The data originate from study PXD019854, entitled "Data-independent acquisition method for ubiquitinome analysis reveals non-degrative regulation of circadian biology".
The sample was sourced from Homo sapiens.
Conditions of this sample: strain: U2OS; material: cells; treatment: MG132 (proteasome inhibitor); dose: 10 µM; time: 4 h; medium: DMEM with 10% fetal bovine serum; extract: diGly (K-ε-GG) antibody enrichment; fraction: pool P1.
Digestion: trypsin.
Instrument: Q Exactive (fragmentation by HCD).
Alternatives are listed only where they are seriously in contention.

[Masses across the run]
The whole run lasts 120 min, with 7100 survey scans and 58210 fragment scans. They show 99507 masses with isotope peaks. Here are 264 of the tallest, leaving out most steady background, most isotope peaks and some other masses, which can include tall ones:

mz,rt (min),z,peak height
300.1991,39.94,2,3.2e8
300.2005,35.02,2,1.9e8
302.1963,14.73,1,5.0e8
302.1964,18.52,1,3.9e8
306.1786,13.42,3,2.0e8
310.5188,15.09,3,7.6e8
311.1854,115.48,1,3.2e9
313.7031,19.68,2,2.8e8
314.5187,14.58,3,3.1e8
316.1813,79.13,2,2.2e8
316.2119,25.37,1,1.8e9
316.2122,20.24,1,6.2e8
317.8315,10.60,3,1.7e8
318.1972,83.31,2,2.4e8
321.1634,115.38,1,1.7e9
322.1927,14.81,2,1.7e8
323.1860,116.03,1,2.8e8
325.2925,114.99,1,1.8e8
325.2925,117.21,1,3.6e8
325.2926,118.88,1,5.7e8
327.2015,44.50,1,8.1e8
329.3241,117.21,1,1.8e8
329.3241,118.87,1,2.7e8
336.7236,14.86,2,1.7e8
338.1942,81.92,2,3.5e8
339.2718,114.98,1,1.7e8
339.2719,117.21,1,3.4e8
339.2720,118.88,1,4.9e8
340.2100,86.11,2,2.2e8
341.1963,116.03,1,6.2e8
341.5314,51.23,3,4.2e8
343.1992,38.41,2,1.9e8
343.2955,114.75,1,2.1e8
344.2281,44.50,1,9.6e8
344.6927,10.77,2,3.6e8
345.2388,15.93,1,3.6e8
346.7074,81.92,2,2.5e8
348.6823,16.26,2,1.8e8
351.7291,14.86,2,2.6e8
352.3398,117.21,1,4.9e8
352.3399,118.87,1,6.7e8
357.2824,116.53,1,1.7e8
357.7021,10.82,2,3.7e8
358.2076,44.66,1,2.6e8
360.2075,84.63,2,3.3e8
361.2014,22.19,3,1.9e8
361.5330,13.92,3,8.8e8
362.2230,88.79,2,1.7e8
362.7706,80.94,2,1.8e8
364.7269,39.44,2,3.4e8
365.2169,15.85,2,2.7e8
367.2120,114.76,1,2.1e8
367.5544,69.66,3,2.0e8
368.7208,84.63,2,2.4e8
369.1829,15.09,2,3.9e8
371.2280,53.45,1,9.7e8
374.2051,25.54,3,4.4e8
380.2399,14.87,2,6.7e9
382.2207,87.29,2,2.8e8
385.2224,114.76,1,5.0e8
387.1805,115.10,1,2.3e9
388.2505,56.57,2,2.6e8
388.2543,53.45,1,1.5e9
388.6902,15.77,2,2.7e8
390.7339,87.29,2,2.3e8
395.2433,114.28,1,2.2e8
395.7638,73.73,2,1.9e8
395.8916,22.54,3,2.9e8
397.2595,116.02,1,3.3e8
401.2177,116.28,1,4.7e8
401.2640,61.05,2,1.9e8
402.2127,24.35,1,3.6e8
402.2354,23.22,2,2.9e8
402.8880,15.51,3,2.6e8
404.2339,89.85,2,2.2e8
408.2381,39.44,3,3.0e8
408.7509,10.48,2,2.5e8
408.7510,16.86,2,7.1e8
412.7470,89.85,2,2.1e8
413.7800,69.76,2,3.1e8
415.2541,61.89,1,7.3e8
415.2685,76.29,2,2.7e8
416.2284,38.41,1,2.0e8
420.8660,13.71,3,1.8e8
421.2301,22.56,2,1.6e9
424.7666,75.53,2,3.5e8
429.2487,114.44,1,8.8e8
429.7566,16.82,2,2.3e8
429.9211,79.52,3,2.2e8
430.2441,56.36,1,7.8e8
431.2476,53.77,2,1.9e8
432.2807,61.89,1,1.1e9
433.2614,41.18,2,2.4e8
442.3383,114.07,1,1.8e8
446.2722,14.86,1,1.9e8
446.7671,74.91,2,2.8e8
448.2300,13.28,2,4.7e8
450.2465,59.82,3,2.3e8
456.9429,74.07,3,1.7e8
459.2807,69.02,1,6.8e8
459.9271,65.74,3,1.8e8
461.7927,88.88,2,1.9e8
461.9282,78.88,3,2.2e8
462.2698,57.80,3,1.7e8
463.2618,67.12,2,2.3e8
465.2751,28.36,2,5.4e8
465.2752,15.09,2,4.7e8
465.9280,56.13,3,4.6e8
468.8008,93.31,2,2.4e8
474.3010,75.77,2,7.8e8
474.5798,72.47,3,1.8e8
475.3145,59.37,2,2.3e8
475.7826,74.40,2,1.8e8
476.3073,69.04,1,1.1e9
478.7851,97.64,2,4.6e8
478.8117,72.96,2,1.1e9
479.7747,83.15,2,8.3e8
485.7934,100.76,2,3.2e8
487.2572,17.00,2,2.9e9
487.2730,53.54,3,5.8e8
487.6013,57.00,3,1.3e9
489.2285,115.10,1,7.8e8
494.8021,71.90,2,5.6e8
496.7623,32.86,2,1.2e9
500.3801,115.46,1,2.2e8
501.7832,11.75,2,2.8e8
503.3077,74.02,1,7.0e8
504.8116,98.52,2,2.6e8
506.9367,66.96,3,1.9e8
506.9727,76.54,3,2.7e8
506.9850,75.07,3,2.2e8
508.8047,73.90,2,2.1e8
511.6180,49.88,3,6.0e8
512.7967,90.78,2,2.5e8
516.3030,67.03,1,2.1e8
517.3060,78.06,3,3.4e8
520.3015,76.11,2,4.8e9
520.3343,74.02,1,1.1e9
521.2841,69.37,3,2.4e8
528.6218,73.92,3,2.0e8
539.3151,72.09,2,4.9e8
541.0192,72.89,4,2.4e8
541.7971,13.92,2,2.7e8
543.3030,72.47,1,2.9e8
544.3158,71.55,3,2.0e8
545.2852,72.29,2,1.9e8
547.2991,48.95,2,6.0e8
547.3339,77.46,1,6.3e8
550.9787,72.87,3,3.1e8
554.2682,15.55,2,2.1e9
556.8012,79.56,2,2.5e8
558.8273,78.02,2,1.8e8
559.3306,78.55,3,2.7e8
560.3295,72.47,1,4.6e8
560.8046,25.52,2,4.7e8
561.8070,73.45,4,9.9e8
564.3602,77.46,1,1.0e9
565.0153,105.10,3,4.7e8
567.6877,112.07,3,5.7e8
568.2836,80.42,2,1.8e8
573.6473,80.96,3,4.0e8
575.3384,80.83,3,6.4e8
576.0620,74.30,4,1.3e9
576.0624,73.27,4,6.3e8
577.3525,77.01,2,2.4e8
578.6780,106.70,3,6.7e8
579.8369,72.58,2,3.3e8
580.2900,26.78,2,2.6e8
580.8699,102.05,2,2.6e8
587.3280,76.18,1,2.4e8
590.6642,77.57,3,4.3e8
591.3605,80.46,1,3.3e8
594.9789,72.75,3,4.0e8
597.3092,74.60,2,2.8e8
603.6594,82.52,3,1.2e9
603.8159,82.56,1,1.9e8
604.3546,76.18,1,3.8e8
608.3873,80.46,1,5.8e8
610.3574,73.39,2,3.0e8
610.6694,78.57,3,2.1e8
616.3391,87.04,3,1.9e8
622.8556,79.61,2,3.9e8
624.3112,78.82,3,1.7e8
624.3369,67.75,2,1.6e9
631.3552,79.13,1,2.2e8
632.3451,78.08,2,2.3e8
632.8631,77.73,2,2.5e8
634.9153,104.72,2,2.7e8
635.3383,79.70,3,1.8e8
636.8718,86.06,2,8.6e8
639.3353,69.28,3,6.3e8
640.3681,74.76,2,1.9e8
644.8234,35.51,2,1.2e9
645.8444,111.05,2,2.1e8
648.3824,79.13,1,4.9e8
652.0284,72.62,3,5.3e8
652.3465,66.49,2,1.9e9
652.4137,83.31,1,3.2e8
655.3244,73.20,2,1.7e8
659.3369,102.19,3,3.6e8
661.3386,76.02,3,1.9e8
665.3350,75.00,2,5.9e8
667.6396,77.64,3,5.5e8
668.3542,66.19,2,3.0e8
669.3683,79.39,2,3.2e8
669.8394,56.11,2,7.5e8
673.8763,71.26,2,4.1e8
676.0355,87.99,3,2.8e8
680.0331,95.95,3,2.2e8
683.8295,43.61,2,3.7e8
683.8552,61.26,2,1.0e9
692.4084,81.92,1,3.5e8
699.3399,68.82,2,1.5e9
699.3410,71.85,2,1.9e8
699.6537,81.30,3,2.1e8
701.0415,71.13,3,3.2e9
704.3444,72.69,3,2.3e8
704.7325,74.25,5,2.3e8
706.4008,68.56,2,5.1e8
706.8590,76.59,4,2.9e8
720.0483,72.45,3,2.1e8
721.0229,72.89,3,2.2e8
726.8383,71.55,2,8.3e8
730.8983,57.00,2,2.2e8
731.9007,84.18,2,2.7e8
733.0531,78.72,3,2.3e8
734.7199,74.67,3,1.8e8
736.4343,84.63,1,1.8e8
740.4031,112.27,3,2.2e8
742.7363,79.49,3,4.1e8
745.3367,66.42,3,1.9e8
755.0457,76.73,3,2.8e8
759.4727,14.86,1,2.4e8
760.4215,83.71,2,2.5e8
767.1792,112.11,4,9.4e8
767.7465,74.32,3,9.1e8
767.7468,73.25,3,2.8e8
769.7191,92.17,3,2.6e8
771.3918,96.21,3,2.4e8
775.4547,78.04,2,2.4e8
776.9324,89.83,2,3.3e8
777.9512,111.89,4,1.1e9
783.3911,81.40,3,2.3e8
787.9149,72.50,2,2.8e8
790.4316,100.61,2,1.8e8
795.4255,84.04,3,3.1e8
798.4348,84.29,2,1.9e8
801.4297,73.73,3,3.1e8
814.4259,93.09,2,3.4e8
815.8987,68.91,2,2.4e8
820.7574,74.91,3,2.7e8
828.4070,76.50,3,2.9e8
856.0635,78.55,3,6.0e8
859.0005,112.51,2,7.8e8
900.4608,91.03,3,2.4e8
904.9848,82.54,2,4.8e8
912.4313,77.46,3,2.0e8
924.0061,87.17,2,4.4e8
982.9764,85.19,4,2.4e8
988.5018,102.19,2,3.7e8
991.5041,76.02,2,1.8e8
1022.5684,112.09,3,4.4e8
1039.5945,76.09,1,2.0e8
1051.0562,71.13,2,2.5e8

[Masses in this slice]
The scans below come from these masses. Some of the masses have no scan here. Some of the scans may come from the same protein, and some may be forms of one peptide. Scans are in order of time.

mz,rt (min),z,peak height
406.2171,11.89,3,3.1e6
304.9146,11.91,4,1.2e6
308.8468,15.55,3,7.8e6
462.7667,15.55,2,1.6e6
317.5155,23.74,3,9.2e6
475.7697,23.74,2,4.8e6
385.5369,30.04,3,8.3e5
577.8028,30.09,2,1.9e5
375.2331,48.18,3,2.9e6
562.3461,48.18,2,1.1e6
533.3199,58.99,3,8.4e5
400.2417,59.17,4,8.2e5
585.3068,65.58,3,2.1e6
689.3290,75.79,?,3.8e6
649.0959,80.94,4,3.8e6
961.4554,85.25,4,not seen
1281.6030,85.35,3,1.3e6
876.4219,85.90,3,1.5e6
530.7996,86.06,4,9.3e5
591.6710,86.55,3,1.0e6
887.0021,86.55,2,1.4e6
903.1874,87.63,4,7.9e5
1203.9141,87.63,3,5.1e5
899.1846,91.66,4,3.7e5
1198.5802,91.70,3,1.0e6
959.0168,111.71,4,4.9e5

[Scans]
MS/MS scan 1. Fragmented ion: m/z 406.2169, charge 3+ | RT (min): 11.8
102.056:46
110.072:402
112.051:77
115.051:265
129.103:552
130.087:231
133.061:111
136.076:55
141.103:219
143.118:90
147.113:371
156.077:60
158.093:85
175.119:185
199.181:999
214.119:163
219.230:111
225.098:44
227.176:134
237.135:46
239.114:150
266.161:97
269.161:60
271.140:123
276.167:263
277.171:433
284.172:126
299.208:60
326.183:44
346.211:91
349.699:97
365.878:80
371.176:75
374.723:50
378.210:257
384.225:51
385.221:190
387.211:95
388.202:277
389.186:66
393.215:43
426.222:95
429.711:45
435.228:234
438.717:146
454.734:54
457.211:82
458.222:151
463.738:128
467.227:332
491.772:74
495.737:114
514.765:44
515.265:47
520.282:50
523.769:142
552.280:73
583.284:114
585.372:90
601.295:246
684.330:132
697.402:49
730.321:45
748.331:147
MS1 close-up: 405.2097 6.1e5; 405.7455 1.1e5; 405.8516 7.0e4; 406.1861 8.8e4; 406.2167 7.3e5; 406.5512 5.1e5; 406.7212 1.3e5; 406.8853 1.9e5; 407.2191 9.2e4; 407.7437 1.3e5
What each peak is: {"a2": 199.181, "y1-H2O": 129.103, "immonium H": 110.072, "y1": 147.113, "y5": 601.295, "y1-NH3": 130.087, "y3": 385.221, "y6": 748.331, "b2": 227.176, "y6-CH4SO": 684.330, "y7-CH4SO^2": 463.738, "y2": 284.172, "y7^2": 495.737, "y5-H2O": 583.284, "y2-H2O": 266.161, "y8^2": 552.280, "y8-CH4SO^2": 520.282, "immonium E": 102.056, "y6-H2O": 730.321}
Putative peptide: LIK[+114.0429]M[+15.9949]SETHK
Assignment confidence: 0.99

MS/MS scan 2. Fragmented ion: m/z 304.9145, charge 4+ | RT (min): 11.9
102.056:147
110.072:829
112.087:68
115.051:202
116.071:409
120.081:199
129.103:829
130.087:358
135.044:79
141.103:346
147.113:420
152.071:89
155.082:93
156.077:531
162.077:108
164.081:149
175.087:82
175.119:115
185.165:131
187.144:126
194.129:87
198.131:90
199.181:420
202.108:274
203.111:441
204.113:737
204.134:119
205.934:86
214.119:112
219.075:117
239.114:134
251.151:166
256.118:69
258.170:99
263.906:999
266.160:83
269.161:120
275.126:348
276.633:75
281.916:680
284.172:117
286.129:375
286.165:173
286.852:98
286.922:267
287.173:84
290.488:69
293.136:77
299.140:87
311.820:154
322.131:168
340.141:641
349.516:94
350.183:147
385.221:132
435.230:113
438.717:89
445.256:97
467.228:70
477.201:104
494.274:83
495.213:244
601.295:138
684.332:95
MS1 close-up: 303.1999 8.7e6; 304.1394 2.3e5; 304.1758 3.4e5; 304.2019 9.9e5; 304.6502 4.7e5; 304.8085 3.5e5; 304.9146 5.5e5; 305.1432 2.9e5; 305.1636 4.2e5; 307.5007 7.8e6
Same neutral mass as scan 1, at another charge and at about the same time. The peaks in common include that scan's y1, y2, y3 and y5.
What each peak is: {"immonium H": 110.072, "y1-H2O": 129.103, "y1": 147.113, "a2": 199.181, "y1-NH3": 130.087, "immonium E": 102.056, "y5": 601.295, "y3": 385.221, "y2": 284.172, "y6-CH4SO": 684.332, "y2-H2O": 266.160}
Putative peptide: LIK[+114.0429]M[+15.9949]SETHK
Assignment confidence: 0.99

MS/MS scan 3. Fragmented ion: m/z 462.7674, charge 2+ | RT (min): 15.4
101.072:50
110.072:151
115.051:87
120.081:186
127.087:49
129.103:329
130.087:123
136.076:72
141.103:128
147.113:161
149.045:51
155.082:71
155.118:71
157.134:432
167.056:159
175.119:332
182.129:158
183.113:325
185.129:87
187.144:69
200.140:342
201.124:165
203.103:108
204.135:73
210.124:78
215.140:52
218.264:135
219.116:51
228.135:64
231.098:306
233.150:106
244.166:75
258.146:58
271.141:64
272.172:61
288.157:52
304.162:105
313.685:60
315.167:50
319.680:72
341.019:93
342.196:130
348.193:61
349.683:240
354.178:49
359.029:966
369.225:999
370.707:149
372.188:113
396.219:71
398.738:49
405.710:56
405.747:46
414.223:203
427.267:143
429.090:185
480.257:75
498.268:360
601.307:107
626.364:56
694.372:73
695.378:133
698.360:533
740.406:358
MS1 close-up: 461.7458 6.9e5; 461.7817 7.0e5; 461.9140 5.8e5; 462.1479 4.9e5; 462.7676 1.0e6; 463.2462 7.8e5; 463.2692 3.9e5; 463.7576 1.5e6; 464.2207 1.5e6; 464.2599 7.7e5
What each peak is: {"y3": 369.225, "a2": 157.134, "y4": 498.268, "y5": 740.406, "y1": 175.119, "y5^2": 370.707, "b3": 427.267, "b2": 185.129, "y4-H2O": 480.257, "y2": 272.172}
Putative peptide: ALK[+114.0429]EPPR
Assignment confidence: 0.95

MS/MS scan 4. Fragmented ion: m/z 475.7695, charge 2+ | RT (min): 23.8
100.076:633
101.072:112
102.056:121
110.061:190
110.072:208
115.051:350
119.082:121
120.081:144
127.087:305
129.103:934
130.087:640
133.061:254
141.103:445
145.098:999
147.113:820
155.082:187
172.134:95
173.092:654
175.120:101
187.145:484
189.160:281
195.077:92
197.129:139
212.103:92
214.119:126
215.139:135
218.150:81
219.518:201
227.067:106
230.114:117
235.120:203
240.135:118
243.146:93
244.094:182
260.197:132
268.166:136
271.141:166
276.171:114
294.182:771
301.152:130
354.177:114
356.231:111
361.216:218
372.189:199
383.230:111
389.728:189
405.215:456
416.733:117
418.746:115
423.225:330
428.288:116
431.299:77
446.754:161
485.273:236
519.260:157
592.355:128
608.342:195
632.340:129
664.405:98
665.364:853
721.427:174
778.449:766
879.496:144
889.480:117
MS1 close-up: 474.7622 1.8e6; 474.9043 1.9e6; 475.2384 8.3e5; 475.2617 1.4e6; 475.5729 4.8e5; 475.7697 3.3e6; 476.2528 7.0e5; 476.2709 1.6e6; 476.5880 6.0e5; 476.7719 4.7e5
What each peak is: {"a2": 145.098, "y1-H2O": 129.103, "y4": 665.364, "y1": 147.113, "y2": 294.182, "y5": 778.449, "b2": 173.092, "y1-NH3": 130.087, "TL-CO internal": 187.145, "y3-H2O": 405.215, "y3": 423.225, "LK[+114.0429]E internal": 485.273, "K[+114.0429]E internal": 372.189, "y5^2": 389.728, "b2-H2O": 155.082, "K[+114.0429]EF internal": 519.260, "y6": 879.496, "immonium F": 120.081, "TL-H2O internal": 197.129, "b3-H2O": 268.166, "TL internal": 215.139, "LK[+114.0429]EF internal": 632.340, "immonium E": 102.056, "y2-H2O": 276.171, "K[+114.0429]E-H2O internal": 354.177, "LK[+114.0429] internal": 356.231}
Putative peptide: ATLK[+114.0429]EFK
Assignment confidence: 0.98

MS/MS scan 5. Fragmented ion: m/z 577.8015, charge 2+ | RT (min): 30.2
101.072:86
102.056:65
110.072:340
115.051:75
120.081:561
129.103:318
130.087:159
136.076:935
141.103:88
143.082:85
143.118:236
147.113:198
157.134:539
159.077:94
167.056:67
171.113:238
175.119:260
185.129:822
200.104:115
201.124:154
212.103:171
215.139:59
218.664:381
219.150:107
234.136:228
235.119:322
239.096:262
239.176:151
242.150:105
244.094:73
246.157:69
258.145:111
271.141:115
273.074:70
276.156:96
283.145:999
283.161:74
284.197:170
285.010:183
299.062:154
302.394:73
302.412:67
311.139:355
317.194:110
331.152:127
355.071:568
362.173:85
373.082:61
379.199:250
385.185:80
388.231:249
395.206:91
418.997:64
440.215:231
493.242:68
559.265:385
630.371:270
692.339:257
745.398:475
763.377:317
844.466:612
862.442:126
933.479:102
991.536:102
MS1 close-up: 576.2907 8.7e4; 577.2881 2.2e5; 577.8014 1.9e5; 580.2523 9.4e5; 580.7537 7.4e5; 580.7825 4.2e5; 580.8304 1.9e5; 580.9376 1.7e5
What each peak is: {"a2": 283.145, "immonium Y": 136.076, "y7": 844.466, "immonium F": 120.081, "y6": 745.398, "b2": 311.139, "y5": 630.371, "y1": 175.119, "y4": 388.231, "y3": 317.194, "y8": 991.536, "FVD internal": 362.173, "y2": 246.157}
Putative peptide: YFVDK[+114.0429]AAAR
Assignment confidence: 0.99

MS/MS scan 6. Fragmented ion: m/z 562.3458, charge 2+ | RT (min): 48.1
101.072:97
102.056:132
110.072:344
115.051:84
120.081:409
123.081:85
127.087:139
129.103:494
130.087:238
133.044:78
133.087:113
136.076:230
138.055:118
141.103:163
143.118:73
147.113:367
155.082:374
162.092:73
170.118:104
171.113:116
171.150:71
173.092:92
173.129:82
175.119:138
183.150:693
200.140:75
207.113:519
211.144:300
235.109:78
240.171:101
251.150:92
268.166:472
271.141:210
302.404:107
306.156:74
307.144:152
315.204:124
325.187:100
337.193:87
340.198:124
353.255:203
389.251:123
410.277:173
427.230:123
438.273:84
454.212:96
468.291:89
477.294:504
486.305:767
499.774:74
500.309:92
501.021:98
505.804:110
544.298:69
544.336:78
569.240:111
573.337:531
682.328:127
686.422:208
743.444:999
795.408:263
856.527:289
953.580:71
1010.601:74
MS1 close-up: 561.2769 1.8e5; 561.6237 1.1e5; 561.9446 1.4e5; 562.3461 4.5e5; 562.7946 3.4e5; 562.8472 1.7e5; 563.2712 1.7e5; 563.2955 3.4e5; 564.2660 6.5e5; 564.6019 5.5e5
What each peak is: {"y6": 743.444, "y3": 486.305, "PL-CO internal": 183.150, "y4": 573.337, "y8^2": 477.294, "y1-H2O": 129.103, "b3": 268.166, "GP internal": 155.082, "y1": 147.113, "PL internal": 211.144, "y7": 856.527, "y1-NH3": 130.087, "y5": 686.422, "a5": 410.277, "GP-CO internal": 127.087, "PK[+114.0429] internal": 340.198, "SPK[+114.0429] internal": 427.230, "y2": 389.251, "b2": 171.113, "y9^2": 505.804, "a3": 240.171, "GPLG internal": 325.187, "y8-H2O^2": 468.291, "b5": 438.273, "y9": 1010.601, "a2": 143.118, "y8": 953.580}
Putative peptide: IGPLGLSPK[+114.0429]K
Assignment confidence: 0.99

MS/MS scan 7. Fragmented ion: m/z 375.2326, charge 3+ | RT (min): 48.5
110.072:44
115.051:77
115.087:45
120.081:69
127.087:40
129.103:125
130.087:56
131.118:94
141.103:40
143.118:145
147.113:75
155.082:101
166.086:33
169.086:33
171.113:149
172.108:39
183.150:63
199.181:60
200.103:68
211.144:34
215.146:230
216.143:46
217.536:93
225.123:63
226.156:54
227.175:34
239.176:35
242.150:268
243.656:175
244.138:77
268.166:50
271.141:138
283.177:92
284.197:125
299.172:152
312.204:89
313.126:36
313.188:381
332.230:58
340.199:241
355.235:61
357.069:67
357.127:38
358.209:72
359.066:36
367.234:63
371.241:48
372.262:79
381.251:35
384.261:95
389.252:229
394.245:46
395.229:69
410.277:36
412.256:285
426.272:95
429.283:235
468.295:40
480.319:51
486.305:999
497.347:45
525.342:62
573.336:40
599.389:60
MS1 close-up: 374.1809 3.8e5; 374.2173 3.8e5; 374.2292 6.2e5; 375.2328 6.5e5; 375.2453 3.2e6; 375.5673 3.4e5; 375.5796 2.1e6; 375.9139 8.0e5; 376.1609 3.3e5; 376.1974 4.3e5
Same neutral mass as scan 6, at another charge and at about the same time. Recurring here: scan 6's b2, b3, y1, y2, y3 and y4.
What each peak is: {"y3": 486.305, "y2": 389.252, "y3^2": 243.656, "b2": 171.113, "a2": 143.118, "y1-H2O": 129.103, "LGL internal": 284.197, "y1": 147.113, "y1-NH3": 130.087, "b3": 268.166, "y2-H2O": 371.241, "y3-H2O": 468.295, "y4": 573.336, "b4": 381.251}
Putative peptide: IGPLGLSPK[+114.0429]K
Assignment confidence: 0.99

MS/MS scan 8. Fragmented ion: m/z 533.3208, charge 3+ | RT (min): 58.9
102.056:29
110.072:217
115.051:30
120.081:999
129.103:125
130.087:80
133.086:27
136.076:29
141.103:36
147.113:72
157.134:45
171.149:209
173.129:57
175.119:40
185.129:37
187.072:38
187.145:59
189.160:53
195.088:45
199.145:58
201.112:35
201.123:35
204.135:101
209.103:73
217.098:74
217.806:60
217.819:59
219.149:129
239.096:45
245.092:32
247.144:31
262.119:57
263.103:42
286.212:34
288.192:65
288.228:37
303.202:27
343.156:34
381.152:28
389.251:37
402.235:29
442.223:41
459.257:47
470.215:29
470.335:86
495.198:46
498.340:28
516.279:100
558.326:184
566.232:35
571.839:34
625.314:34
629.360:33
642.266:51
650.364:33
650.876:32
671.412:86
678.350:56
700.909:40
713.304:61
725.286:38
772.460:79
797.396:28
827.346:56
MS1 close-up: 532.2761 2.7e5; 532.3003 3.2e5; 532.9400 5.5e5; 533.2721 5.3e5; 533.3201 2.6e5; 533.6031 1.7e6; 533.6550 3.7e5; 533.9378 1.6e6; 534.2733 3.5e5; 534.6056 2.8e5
What each peak is: {"immonium F": 120.081, "immonium H": 110.072, "a2": 171.149, "y1-H2O": 129.103, "y2": 204.135, "y1-NH3": 130.087, "y1": 147.113, "b2": 199.145, "VT-CO internal": 173.129, "GH internal": 195.088, "VT internal": 201.123, "y9^2": 571.839, "y11^2": 650.876, "y3": 303.202}
Putative peptide: VVVTGHK[+114.0429]VLFTVGK
Assignment confidence: 0.90

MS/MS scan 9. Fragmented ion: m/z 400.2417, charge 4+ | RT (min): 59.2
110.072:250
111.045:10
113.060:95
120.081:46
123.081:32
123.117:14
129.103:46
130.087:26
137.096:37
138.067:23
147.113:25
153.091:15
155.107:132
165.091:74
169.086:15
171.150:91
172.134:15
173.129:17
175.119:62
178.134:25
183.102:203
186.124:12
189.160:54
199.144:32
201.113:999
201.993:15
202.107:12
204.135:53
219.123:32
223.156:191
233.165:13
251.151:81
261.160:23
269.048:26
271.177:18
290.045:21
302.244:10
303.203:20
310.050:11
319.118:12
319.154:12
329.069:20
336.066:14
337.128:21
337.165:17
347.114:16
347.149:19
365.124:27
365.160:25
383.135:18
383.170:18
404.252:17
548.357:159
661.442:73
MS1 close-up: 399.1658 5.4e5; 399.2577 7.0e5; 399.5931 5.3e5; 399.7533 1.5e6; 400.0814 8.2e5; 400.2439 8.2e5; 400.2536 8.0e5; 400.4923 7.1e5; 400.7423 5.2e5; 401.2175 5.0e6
The same neutral mass as scan 8, in a different charge state and at about the same time. The peaks in common include scan 8's b2, y1, y2 and y3.
What each peak is: {"immonium H": 110.072, "a2": 171.150, "y2": 204.135, "y1-H2O": 129.103, "immonium F": 120.081, "b2": 199.144, "y1-NH3": 130.087, "y1": 147.113, "y3": 303.203, "y4": 404.252, "y2-H2O": 186.124}
Putative peptide: VVVTGHK[+114.0429]VLFTVGK
Assignment confidence: 0.90

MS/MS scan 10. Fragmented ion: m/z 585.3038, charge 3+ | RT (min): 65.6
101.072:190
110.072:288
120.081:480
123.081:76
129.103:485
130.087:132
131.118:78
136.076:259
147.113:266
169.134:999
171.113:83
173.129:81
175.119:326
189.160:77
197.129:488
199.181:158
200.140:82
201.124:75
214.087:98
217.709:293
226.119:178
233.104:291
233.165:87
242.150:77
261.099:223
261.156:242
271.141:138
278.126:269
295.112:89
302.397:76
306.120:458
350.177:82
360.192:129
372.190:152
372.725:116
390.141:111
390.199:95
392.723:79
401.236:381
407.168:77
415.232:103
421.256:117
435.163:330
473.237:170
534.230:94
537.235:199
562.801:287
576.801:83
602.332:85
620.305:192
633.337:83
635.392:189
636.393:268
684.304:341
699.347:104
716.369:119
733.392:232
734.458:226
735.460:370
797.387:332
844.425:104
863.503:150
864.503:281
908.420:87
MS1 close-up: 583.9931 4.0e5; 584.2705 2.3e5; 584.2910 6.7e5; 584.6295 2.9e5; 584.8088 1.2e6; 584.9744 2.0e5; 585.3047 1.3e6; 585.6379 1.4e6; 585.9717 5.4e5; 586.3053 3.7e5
What each peak is: {"a2": 169.134, "b2": 197.129, "y1-H2O": 129.103, "immonium F": 120.081, "y5": 684.304, "y6": 797.387, "y1": 147.113, "immonium Y": 136.076, "y2": 261.156, "y6-CH4SO": 733.392, "y4": 537.235, "y5-CH4SO": 620.305, "immonium Q": 101.072, "y4-CH4SO": 473.237, "y3-H2O": 372.190, "y1-NH3": 130.087, "b3": 360.192, "b5": 716.369, "b5-NH3": 699.347, "b6^2": 415.232, "y3": 390.199, "y7-NH3": 908.420, "b4": 602.332, "YK[+114.0429]NL internal": 633.337, "b5-NH3^2": 350.177}
Putative peptide: PVYK[+114.0429]NLQLFM[+15.9949]ENK
Assignment confidence: 0.99

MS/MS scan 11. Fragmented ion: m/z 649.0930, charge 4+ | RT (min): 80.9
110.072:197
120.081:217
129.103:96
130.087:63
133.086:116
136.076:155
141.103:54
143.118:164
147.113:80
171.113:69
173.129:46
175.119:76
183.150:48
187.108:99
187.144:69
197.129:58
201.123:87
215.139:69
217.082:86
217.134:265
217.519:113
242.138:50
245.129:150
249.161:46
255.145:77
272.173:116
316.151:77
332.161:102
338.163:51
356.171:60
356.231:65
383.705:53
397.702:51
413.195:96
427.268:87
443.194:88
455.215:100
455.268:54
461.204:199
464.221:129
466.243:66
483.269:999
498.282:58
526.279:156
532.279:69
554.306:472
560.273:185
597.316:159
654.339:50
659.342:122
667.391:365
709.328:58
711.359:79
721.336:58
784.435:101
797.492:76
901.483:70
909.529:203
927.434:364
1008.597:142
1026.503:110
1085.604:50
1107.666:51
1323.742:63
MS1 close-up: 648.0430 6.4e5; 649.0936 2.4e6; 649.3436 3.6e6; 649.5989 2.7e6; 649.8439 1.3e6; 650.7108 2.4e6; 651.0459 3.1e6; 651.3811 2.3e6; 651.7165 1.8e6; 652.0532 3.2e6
What each peak is: {"y4": 483.269, "y5": 554.306, "y6": 667.391, "b10": 927.434, "PF-CO internal": 217.134, "immonium F": 120.081, "y7": 909.529, "PFSE internal": 461.204, "immonium H": 110.072, "PFSEV internal": 560.273, "GL-CO internal": 143.118, "b6": 597.316, "b5": 526.279, "PF internal": 245.129, "y8": 1008.597, "b10^2": 464.221, "PFSEVV internal": 659.342, "y2": 272.173, "b11": 1026.503, "PFS internal": 332.161, "y13^2": 784.435, "b10-H2O^2": 455.215, "b4": 413.195, "K[+114.0429]LA internal": 427.268, "TD internal": 217.082, "b8": 711.359, "y2-NH3": 255.145, "TDV internal": 316.151, "y1": 175.119, "GL internal": 171.113, "y4-NH3": 466.243, "K[+114.0429]L internal": 356.231, "y11": 1323.742, "b3": 356.171, "a5": 498.282, "VP internal": 197.129, "y7^2": 455.268, "b9-H2O^2": 397.702, "b3-H2O": 338.163, "y9": 1107.666, "b7": 654.339, "y4^2": 242.138}
Putative peptide: AFHGLAGGTDVPFSEVVK[+114.0429]LAPNPR
Assignment confidence: 0.99

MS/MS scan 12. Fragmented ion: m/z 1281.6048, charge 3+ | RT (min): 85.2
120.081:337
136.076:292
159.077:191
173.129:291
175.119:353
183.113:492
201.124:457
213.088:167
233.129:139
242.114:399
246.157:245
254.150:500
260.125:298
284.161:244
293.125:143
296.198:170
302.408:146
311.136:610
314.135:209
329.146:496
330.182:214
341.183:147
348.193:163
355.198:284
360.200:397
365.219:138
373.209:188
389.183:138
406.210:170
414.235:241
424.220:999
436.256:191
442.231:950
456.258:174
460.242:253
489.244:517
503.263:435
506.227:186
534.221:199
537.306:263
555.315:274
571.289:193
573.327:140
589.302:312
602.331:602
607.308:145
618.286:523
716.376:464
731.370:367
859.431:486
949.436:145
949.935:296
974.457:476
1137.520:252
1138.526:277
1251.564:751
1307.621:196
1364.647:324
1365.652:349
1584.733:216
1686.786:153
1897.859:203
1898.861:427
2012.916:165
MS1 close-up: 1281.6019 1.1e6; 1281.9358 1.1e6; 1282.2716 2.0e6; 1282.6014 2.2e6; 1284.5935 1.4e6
What each peak is: {"b5-H2O": 442.231, "y10": 1251.564, "PYK[+114.0429]V internal": 602.331, "y5": 618.286, "y4": 489.244, "b3-H2O": 254.150, "b2-H2O": 183.113, "y7": 859.431, "y8": 974.457, "PYK[+114.0429]VN internal": 716.376, "b2": 201.124, "PYK[+114.0429] internal": 503.263, "y16 13C": 1898.861, "SAT-H2O internal": 242.114, "y3": 360.200, "y6": 731.370, "y1": 175.119, "y11 13C": 1365.652, "immonium F": 120.081, "y11": 1364.647, "SAT internal": 260.125, "y16^2 13C": 949.935, "immonium Y": 136.076, "a2": 173.129, "b4-H2O": 355.198, "y9 13C": 1138.526, "b6-H2O": 555.315, "b5": 460.242, "y9": 1137.520, "y2": 246.157, "y13": 1584.733, "SIF-H2O internal": 330.182, "PDT internal": 314.135, "y16": 1897.859, "PDTGY internal": 534.221, "SA internal": 159.077, "b4": 373.209, "INYD internal": 506.227, "K[+114.0429]VN internal": 456.258, "YK[+114.0429] internal": 406.210, "PD internal": 213.088, "SIF internal": 348.193, "y16^2": 949.436, "b6": 573.327}
Putative peptide: ISATSIFFESM[+15.9949]PYK[+114.0429]VNPDTGYINYDQLEENAR
Assignment confidence: 0.99

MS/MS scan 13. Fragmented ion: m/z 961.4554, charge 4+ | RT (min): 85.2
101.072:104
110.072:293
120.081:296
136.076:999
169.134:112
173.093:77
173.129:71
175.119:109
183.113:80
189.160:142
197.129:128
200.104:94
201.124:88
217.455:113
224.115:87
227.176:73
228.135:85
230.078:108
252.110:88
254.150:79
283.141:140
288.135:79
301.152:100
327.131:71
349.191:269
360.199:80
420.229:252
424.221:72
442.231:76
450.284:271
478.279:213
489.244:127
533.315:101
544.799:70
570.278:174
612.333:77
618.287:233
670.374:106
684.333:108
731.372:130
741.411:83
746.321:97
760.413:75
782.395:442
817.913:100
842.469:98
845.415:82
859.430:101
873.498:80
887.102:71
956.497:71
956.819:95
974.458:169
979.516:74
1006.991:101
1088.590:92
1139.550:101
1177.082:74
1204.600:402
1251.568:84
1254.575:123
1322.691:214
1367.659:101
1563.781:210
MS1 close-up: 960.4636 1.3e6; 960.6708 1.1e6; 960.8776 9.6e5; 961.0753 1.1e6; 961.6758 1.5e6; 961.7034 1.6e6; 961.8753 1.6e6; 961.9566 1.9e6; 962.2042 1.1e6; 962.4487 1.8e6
The same neutral mass as scan 12, in a different charge state and at about the same time. Recurring here: scan 12's y1, y3, y4, y5, y6, y7, y8 and y10.
What each peak is: {"immonium Y": 136.076, "immonium F": 120.081, "y5": 618.287, "y8": 974.458, "y6": 731.372, "y4": 489.244, "y1": 175.119, "immonium Q": 101.072, "y7": 859.430, "b2": 201.124, "y10": 1251.568, "y3": 360.199, "b2-H2O": 183.113, "b3-H2O": 254.150, "b5-H2O": 442.231, "a2": 173.129, "NPD internal": 327.131}
Putative peptide: ISATSIFFESM[+15.9949]PYK[+114.0429]VNPDTGYINYDQLEENAR
Assignment confidence: 0.90

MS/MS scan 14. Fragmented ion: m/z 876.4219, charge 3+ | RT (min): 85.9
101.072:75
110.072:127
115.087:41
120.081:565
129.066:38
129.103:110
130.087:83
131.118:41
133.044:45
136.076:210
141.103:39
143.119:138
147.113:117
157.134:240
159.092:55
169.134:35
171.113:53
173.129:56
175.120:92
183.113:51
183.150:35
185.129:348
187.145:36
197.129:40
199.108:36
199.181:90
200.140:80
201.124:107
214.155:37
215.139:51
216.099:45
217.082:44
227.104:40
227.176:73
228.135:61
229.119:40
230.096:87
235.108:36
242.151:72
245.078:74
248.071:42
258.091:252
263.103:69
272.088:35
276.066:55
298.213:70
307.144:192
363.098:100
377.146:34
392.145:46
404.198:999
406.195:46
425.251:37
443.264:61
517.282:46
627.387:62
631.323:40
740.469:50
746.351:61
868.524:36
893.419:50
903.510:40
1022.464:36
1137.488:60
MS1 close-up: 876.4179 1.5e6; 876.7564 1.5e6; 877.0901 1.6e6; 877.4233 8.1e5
What each peak is: {"y3": 404.198, "immonium F": 120.081, "b2": 185.129, "PC[+57.0215] internal": 258.091, "a2": 157.134, "y2": 307.144, "y1": 147.113, "y1-H2O": 129.103, "LS internal": 201.124, "SC[+57.0215]D internal": 363.098, "PC[+57.0215]-CO internal": 230.096, "y1-NH3": 130.087, "NI-CO internal": 200.140, "immonium Q": 101.072, "DE internal": 245.078, "LQ internal": 242.151, "b3": 298.213, "FD internal": 263.103, "b5": 627.387, "LSK[+114.0429] internal": 443.264, "y6": 746.351, "NI internal": 228.135, "y9": 1137.488, "LS-CO internal": 173.129, "C[+57.0215]D internal": 276.066, "LS-H2O internal": 183.113, "b6": 740.469, "y7": 893.419, "y4": 517.282, "FDE internal": 392.145, "QS internal": 216.099, "immonium C(cam)": 133.044, "DE-CO internal": 217.082, "SC[+57.0215] internal": 248.071, "DL internal": 229.119, "y5": 631.323, "LQ-CO internal": 214.155, "LSK[+114.0429]-H2O internal": 425.251, "FD-CO internal": 235.108, "b7": 868.524, "y8": 1022.464, "FDN internal": 377.146}
Putative peptide: LALSK[+114.0429]LQSC[+57.0215]DLFDEFDNIPC[+57.0215]K
Assignment confidence: 0.99

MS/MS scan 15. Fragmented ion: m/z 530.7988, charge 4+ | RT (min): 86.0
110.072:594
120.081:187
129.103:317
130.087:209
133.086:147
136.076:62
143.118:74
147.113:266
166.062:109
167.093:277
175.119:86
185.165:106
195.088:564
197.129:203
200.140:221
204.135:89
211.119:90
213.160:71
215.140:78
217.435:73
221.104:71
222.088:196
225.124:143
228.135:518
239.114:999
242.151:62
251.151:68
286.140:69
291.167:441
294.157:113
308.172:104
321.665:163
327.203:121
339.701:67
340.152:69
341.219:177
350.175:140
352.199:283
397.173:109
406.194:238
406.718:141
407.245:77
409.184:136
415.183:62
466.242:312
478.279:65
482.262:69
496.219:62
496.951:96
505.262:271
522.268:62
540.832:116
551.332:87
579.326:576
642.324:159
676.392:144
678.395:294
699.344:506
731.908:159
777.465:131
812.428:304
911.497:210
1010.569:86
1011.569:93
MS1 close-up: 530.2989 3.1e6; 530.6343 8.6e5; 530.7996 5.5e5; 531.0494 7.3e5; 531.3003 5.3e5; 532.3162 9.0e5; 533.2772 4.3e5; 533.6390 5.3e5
What each peak is: {"immonium H": 110.072, "y1-H2O": 129.103, "y1": 147.113, "y1-NH3": 130.087, "y12-NH3^2": 731.908, "y11^2": 676.392, "b2-H2O": 225.124, "y8^2": 540.832, "b4-H2O": 397.173, "a2": 215.140, "b3-H2O": 340.152, "b4": 415.183}
Putative peptide: ELDGIIQDGVHNITK[+114.0429]LIK
Assignment confidence: 0.60
Competing matches: something else, 0.40

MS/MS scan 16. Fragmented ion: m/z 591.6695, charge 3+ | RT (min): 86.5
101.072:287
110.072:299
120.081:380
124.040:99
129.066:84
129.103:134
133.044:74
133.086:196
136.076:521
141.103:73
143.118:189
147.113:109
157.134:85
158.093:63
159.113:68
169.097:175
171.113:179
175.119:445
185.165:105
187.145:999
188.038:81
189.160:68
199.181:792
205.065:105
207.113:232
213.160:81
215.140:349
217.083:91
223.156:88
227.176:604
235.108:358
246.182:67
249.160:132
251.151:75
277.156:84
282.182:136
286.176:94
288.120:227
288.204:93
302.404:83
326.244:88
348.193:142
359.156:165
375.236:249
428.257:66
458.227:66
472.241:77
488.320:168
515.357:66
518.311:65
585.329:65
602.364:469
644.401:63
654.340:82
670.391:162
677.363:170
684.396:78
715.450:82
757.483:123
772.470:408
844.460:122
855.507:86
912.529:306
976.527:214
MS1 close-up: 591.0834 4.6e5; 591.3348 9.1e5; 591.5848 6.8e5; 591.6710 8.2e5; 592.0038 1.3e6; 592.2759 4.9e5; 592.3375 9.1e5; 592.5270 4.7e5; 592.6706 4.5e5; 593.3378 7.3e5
What each peak is: {"a2": 199.181, "b2": 227.176, "y5": 602.364, "y1": 175.119, "y7": 772.470, "y9-CH4SO": 912.529, "y3": 375.236, "ATD internal": 288.120, "y9": 976.527, "y4": 488.320, "ATDA internal": 359.156, "y2": 288.204, "b3": 326.244, "y8-CH4SO": 855.507, "y6": 715.450, "b7": 684.396, "y1-NH3": 158.093}
Putative peptide: ILVATDAIGM[+15.9949]GLNLSIR
Assignment confidence: 0.99

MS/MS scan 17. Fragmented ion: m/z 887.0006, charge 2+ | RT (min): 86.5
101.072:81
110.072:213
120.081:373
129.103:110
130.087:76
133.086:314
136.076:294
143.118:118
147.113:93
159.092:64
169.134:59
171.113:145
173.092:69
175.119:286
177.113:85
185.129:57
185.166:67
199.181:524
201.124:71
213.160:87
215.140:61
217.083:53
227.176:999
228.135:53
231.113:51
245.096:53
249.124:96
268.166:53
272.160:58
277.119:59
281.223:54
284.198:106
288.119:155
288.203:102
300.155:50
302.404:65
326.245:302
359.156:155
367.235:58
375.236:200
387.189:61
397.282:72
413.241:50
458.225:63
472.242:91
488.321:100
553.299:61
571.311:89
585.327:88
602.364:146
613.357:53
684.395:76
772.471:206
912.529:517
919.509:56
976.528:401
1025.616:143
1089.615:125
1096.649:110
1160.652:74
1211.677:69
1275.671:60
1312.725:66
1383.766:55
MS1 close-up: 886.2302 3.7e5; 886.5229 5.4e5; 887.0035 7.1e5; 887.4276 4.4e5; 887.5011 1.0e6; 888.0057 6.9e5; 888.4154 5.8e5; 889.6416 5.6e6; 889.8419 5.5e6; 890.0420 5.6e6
The same neutral mass as scan 16, in a different charge state and at about the same time. Shared peaks include scan 16's b7, y1, y2, y3, y4, y5, y7 and y9.
What each peak is: {"b2": 227.176, "a2": 199.181, "y9-CH4SO": 912.529, "y9": 976.528, "b3": 326.245, "y1": 175.119, "y7": 772.471, "y3": 375.236, "ATD internal": 288.119, "ATDA internal": 359.156, "y5": 602.364, "VA internal": 171.113, "y10-CH4SO": 1025.616, "y10": 1089.615, "VA-CO internal": 143.118, "y11-CH4SO": 1096.649, "LVA internal": 284.198, "y2": 288.203, "y4": 488.321, "LV internal": 213.160, "b7": 684.395, "y11": 1160.652, "b4": 397.282, "LS internal": 201.124, "y12-CH4SO": 1211.677, "AT internal": 173.092, "LV-CO internal": 185.166, "y13-CH4SO": 1312.725, "VATD internal": 387.189, "y12": 1275.671, "VAT internal": 272.160, "AI internal": 185.129, "y8": 919.509, "y14-CH4SO": 1383.766, "LN internal": 228.135, "TD internal": 217.083, "b6": 613.357, "DAI internal": 300.155}
Putative peptide: ILVATDAIGM[+15.9949]GLNLSIR
Assignment confidence: 0.99

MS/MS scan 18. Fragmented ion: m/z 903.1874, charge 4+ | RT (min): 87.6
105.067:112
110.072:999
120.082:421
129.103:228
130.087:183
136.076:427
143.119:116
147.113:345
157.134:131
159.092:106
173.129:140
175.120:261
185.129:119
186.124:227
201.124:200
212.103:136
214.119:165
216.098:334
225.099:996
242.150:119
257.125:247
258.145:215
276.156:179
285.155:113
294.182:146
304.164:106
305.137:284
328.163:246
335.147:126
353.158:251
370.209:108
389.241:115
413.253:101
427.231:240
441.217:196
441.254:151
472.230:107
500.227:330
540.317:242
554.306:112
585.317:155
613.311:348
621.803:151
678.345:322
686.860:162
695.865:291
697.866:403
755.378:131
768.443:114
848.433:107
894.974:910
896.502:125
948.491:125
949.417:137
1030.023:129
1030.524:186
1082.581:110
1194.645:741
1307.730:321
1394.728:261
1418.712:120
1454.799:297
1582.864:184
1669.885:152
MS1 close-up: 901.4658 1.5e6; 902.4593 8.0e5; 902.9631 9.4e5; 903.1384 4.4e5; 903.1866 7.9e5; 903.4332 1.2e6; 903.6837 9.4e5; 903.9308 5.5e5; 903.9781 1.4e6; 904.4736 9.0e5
What each peak is: {"immonium H": 110.072, "immonium Y": 136.076, "y11^2": 697.866, "y1": 175.120, "y11": 1394.728, "AGGA internal": 257.125, "b7": 540.317, "AVS internal": 258.145, "y3": 441.217, "y17^2 13C": 1030.524, "b6": 441.254, "y12^2": 755.378, "a2": 157.134, "y17^2": 1030.023, "y7": 896.502, "y16^2": 948.491, "b2": 185.129, "b3": 242.150, "y6": 768.443, "y4": 554.306, "y8": 1082.581, "b5": 370.209, "y14^2": 848.433, "immonium W": 159.092, "y2": 304.164, "a6": 413.253}
Putative peptide: IAGGAAVSDSSSTSM[+15.9949]NVYSLSVDPNTWQTLLHER
Assignment confidence: 0.99

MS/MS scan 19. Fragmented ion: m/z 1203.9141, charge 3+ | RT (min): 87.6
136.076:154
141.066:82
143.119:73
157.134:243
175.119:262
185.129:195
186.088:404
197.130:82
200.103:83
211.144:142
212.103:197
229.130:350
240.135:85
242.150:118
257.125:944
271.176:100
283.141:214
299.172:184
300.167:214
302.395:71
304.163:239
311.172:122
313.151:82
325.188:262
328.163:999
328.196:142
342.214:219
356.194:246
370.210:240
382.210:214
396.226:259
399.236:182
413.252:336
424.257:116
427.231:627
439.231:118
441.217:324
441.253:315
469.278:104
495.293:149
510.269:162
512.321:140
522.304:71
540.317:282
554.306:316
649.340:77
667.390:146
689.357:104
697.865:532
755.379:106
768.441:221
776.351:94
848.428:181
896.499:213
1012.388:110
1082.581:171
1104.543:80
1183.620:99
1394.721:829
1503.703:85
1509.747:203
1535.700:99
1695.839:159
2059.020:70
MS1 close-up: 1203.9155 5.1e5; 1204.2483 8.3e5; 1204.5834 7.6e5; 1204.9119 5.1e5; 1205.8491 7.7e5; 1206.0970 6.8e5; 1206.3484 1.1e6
Same neutral mass as scan 18, in a different charge state and at about the same time. Shared peaks include scan 18's y4, y6, y7, y8, y11, y11^2, y12^2 and y14^2.
What each peak is: {"AGGA internal": 257.125, "y11": 1394.721, "y11^2": 697.865, "AGG internal": 186.088, "y3": 441.217, "y4": 554.306, "b7": 540.317, "y1": 175.119, "a2": 157.134, "b5": 370.210, "y2": 304.163, "y6": 768.441, "a5": 342.214, "y7": 896.499, "y12": 1509.747, "PN internal": 212.103, "b2": 185.129, "b4": 299.172, "y14^2": 848.428, "y8": 1082.581, "y14": 1695.839, "immonium Y": 136.076, "y5": 667.390, "a7": 512.321, "b3": 242.150, "y12^2": 755.379, "y11-NH3^2": 689.357, "a4": 271.176, "y27^2": 1535.700, "y9": 1183.620, "y27-CH4SO^2": 1503.703, "GAA internal": 200.103, "PNT internal": 313.151, "y10^2": 649.340, "b7-H2O": 522.304, "y17": 2059.020}
Putative peptide: IAGGAAVSDSSSTSM[+15.9949]NVYSLSVDPNTWQTLLHER
Assignment confidence: 0.99

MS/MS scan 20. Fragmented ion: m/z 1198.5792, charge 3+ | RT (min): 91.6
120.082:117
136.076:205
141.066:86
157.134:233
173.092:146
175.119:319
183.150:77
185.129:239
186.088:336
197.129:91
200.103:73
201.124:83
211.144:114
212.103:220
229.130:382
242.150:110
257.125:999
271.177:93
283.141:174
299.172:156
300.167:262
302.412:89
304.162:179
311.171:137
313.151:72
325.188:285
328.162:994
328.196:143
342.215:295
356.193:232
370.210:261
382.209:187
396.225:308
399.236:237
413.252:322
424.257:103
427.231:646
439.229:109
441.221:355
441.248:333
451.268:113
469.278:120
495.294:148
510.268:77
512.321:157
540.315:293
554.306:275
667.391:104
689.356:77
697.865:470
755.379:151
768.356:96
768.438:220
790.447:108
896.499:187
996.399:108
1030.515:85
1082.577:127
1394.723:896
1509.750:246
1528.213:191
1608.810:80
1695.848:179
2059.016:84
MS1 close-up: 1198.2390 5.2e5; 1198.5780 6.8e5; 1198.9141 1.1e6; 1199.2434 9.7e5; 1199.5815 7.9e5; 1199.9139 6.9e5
Relative to scan 19, the neutral mass is about 16.00 Da lighter. The peaks in common include that scan's y7, y8, y11, y11^2, y12, y12^2, y14 and y17.
What each peak is: {"AGGA internal": 257.125, "y11": 1394.723, "y11^2": 697.865, "y3": 441.221, "AGG internal": 186.088, "b6": 441.248, "a6": 413.252, "y1": 175.119, "a5": 342.215, "b7": 540.315, "y4": 554.306, "b5": 370.210, "y12": 1509.750, "b2": 185.129, "a2": 157.134, "PN internal": 212.103, "y6": 768.438, "immonium Y": 136.076, "y7": 896.499, "y14": 1695.848, "y2": 304.162, "a7": 512.321, "b4": 299.172, "y12^2": 755.379, "y8": 1082.577, "b3": 242.150, "y5": 667.391, "a4": 271.177, "y17": 2059.016, "SL internal": 201.124, "y13": 1608.810, "y11-NH3^2": 689.356, "GAA internal": 200.103, "PNT internal": 313.151}
Putative peptide: IAGGAAVSDSSSTSMNVYSLSVDPNTWQTLLHER
Assignment confidence: 0.99

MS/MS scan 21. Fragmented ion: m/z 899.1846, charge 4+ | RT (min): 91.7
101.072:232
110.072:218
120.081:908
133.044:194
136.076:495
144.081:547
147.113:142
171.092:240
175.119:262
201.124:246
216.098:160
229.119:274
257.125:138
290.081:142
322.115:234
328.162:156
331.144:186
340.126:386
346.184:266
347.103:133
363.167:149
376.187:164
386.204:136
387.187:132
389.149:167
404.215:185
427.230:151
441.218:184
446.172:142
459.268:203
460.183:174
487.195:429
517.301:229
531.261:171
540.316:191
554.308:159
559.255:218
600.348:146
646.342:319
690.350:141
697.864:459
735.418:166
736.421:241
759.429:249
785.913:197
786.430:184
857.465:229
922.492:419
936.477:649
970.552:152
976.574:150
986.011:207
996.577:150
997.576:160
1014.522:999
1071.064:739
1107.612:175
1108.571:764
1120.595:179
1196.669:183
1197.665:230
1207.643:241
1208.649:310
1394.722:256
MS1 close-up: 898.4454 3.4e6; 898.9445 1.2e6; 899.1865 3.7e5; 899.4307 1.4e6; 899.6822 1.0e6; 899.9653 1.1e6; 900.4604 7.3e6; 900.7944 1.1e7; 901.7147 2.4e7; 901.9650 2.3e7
The same neutral mass as scan 20, at another charge and at about the same time. Recurring here: that scan's b7, y1, y3, y4, y11 and y11^2.
What each peak is: {"immonium Y": 136.076, "y11^2": 697.864, "y1": 175.119, "y11": 1394.722, "immonium Q": 101.072, "immonium H": 110.072, "b7": 540.316, "y3": 441.218, "y4": 554.308}
Putative peptide: IAGGAAVSDSSSTSMNVYSLSVDPNTWQTLLHER
Assignment confidence: 0.60
Competing matches: something else, 0.40

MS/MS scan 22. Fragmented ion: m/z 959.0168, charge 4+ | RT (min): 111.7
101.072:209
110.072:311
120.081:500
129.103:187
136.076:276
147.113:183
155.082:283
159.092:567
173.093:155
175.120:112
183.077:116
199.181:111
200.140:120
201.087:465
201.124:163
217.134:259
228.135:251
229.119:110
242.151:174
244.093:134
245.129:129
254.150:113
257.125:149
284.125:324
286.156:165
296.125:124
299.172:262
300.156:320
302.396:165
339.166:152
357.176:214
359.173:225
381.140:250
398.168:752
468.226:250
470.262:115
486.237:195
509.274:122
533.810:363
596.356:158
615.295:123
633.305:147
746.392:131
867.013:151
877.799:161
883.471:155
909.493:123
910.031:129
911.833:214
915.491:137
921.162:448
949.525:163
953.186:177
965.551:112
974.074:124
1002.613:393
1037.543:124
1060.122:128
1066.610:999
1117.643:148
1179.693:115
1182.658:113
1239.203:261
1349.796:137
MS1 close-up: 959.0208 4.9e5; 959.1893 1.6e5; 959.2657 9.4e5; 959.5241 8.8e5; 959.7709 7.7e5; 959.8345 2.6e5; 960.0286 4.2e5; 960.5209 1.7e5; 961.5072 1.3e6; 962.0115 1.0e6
What each peak is: {"y9": 1066.610, "immonium W": 159.092, "immonium F": 120.081, "b2": 201.087, "y9-CH4SO": 1002.613, "y9^2": 533.810, "b3": 300.156, "immonium H": 110.072, "VQA internal": 299.172, "NI internal": 228.135, "b4-H2O": 468.226, "IDAG internal": 357.176, "immonium Q": 101.072, "b4": 486.237, "y1-H2O": 129.103, "y1": 147.113, "QL internal": 242.151, "VW internal": 286.156, "y2-NH3": 201.124, "y5": 596.356, "a2": 173.093, "QQ internal": 257.125, "b5": 633.305, "y12": 1349.796, "DAG internal": 244.093, "b6": 746.392, "y17^2": 910.031, "b5-H2O": 615.295, "y2-H2O": 200.140, "b2-H2O": 183.077, "y10": 1179.693, "y18-NH3^2": 965.551, "ID internal": 229.119}
Putative peptide: EAVWFLSNITAGNQQQVQAVIDAGLIPM[+15.9949]IIHQLAK
Assignment confidence: 0.90

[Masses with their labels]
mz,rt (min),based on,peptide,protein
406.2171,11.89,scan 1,LIK[+114.0429]M[+15.9949]SETHK,SUPV3L1
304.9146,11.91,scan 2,LIK[+114.0429]M[+15.9949]SETHK,SUPV3L1
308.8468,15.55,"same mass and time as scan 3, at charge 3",ALK[+114.0429]EPPR,RPL12
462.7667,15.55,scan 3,ALK[+114.0429]EPPR,RPL12
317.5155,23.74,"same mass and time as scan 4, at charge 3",ATLK[+114.0429]EFK,SHMT1
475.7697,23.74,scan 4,ATLK[+114.0429]EFK,SHMT1
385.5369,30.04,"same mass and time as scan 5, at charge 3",YFVDK[+114.0429]AAAR,TOP1MT
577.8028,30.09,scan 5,YFVDK[+114.0429]AAAR,TOP1MT
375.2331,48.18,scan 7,IGPLGLSPK[+114.0429]K,RPL12
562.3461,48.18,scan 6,IGPLGLSPK[+114.0429]K,RPL12
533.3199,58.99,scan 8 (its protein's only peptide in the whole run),VVVTGHK[+114.0429]VLFTVGK,TCAF1 (rests on one peptide)
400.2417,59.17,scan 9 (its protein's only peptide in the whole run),VVVTGHK[+114.0429]VLFTVGK,TCAF1 (rests on one peptide)
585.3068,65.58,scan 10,PVYK[+114.0429]NLQLFM[+15.9949]ENK,TOP1MT
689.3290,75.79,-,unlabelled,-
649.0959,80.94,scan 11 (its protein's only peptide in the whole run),AFHGLAGGTDVPFSEVVK[+114.0429]LAPNPR,XYLB (rests on one peptide)
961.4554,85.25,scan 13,ISATSIFFESM[+15.9949]PYK[+114.0429]VNPDTGYINYDQLEENAR,SHMT1
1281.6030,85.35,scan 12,ISATSIFFESM[+15.9949]PYK[+114.0429]VNPDTGYINYDQLEENAR,SHMT1
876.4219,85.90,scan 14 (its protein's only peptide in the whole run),LALSK[+114.0429]LQSC[+57.0215]DLFDEFDNIPC[+57.0215]K,ST3GAL6 (rests on one peptide)
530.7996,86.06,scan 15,ELDGIIQDGVHNITK[+114.0429]LIK (uncertain),"SUPV3L1, if the peptide is right"
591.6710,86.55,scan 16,ILVATDAIGM[+15.9949]GLNLSIR,SUPV3L1
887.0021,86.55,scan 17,ILVATDAIGM[+15.9949]GLNLSIR,SUPV3L1
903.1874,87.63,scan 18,IAGGAAVSDSSSTSM[+15.9949]NVYSLSVDPNTWQTLLHER,GSDMD
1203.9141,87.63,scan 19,IAGGAAVSDSSSTSM[+15.9949]NVYSLSVDPNTWQTLLHER,GSDMD
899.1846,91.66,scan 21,IAGGAAVSDSSSTSMNVYSLSVDPNTWQTLLHER (uncertain),"GSDMD, if the peptide is right"
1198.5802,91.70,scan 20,IAGGAAVSDSSSTSMNVYSLSVDPNTWQTLLHER,GSDMD
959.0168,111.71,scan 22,EAVWFLSNITAGNQQQVQAVIDAGLIPM[+15.9949]IIHQLAK,KPNA3

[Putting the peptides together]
- Scans 1, 2, 16 and 17: 2 peptides of ATP-dependent RNA helicase SUPV3L1, mitochondrial (SUPV3L1, Q8IYB8). These scans cover residues 420-436 and 676-684 of its 786 residues. Scan 15 may belong here too.
- Scans 3, 6 and 7: 2 peptides of Large ribosomal subunit protein uL11 (RPL12, P30050). These scans cover residues 32-41 and 84-90 of its 165 residues.
- Scans 4, 12 and 13: 2 peptides of Serine hydroxymethyltransferase, cytosolic (SHMT1, P34896). These scans cover residues 160-191 and 443-449 of its 483 residues.
- Scans 5 and 10: 2 peptides of DNA topoisomerase I, mitochondrial (TOP1MT, Q969P6). These scans cover residues 144-152 and 382-394 of its 601 residues.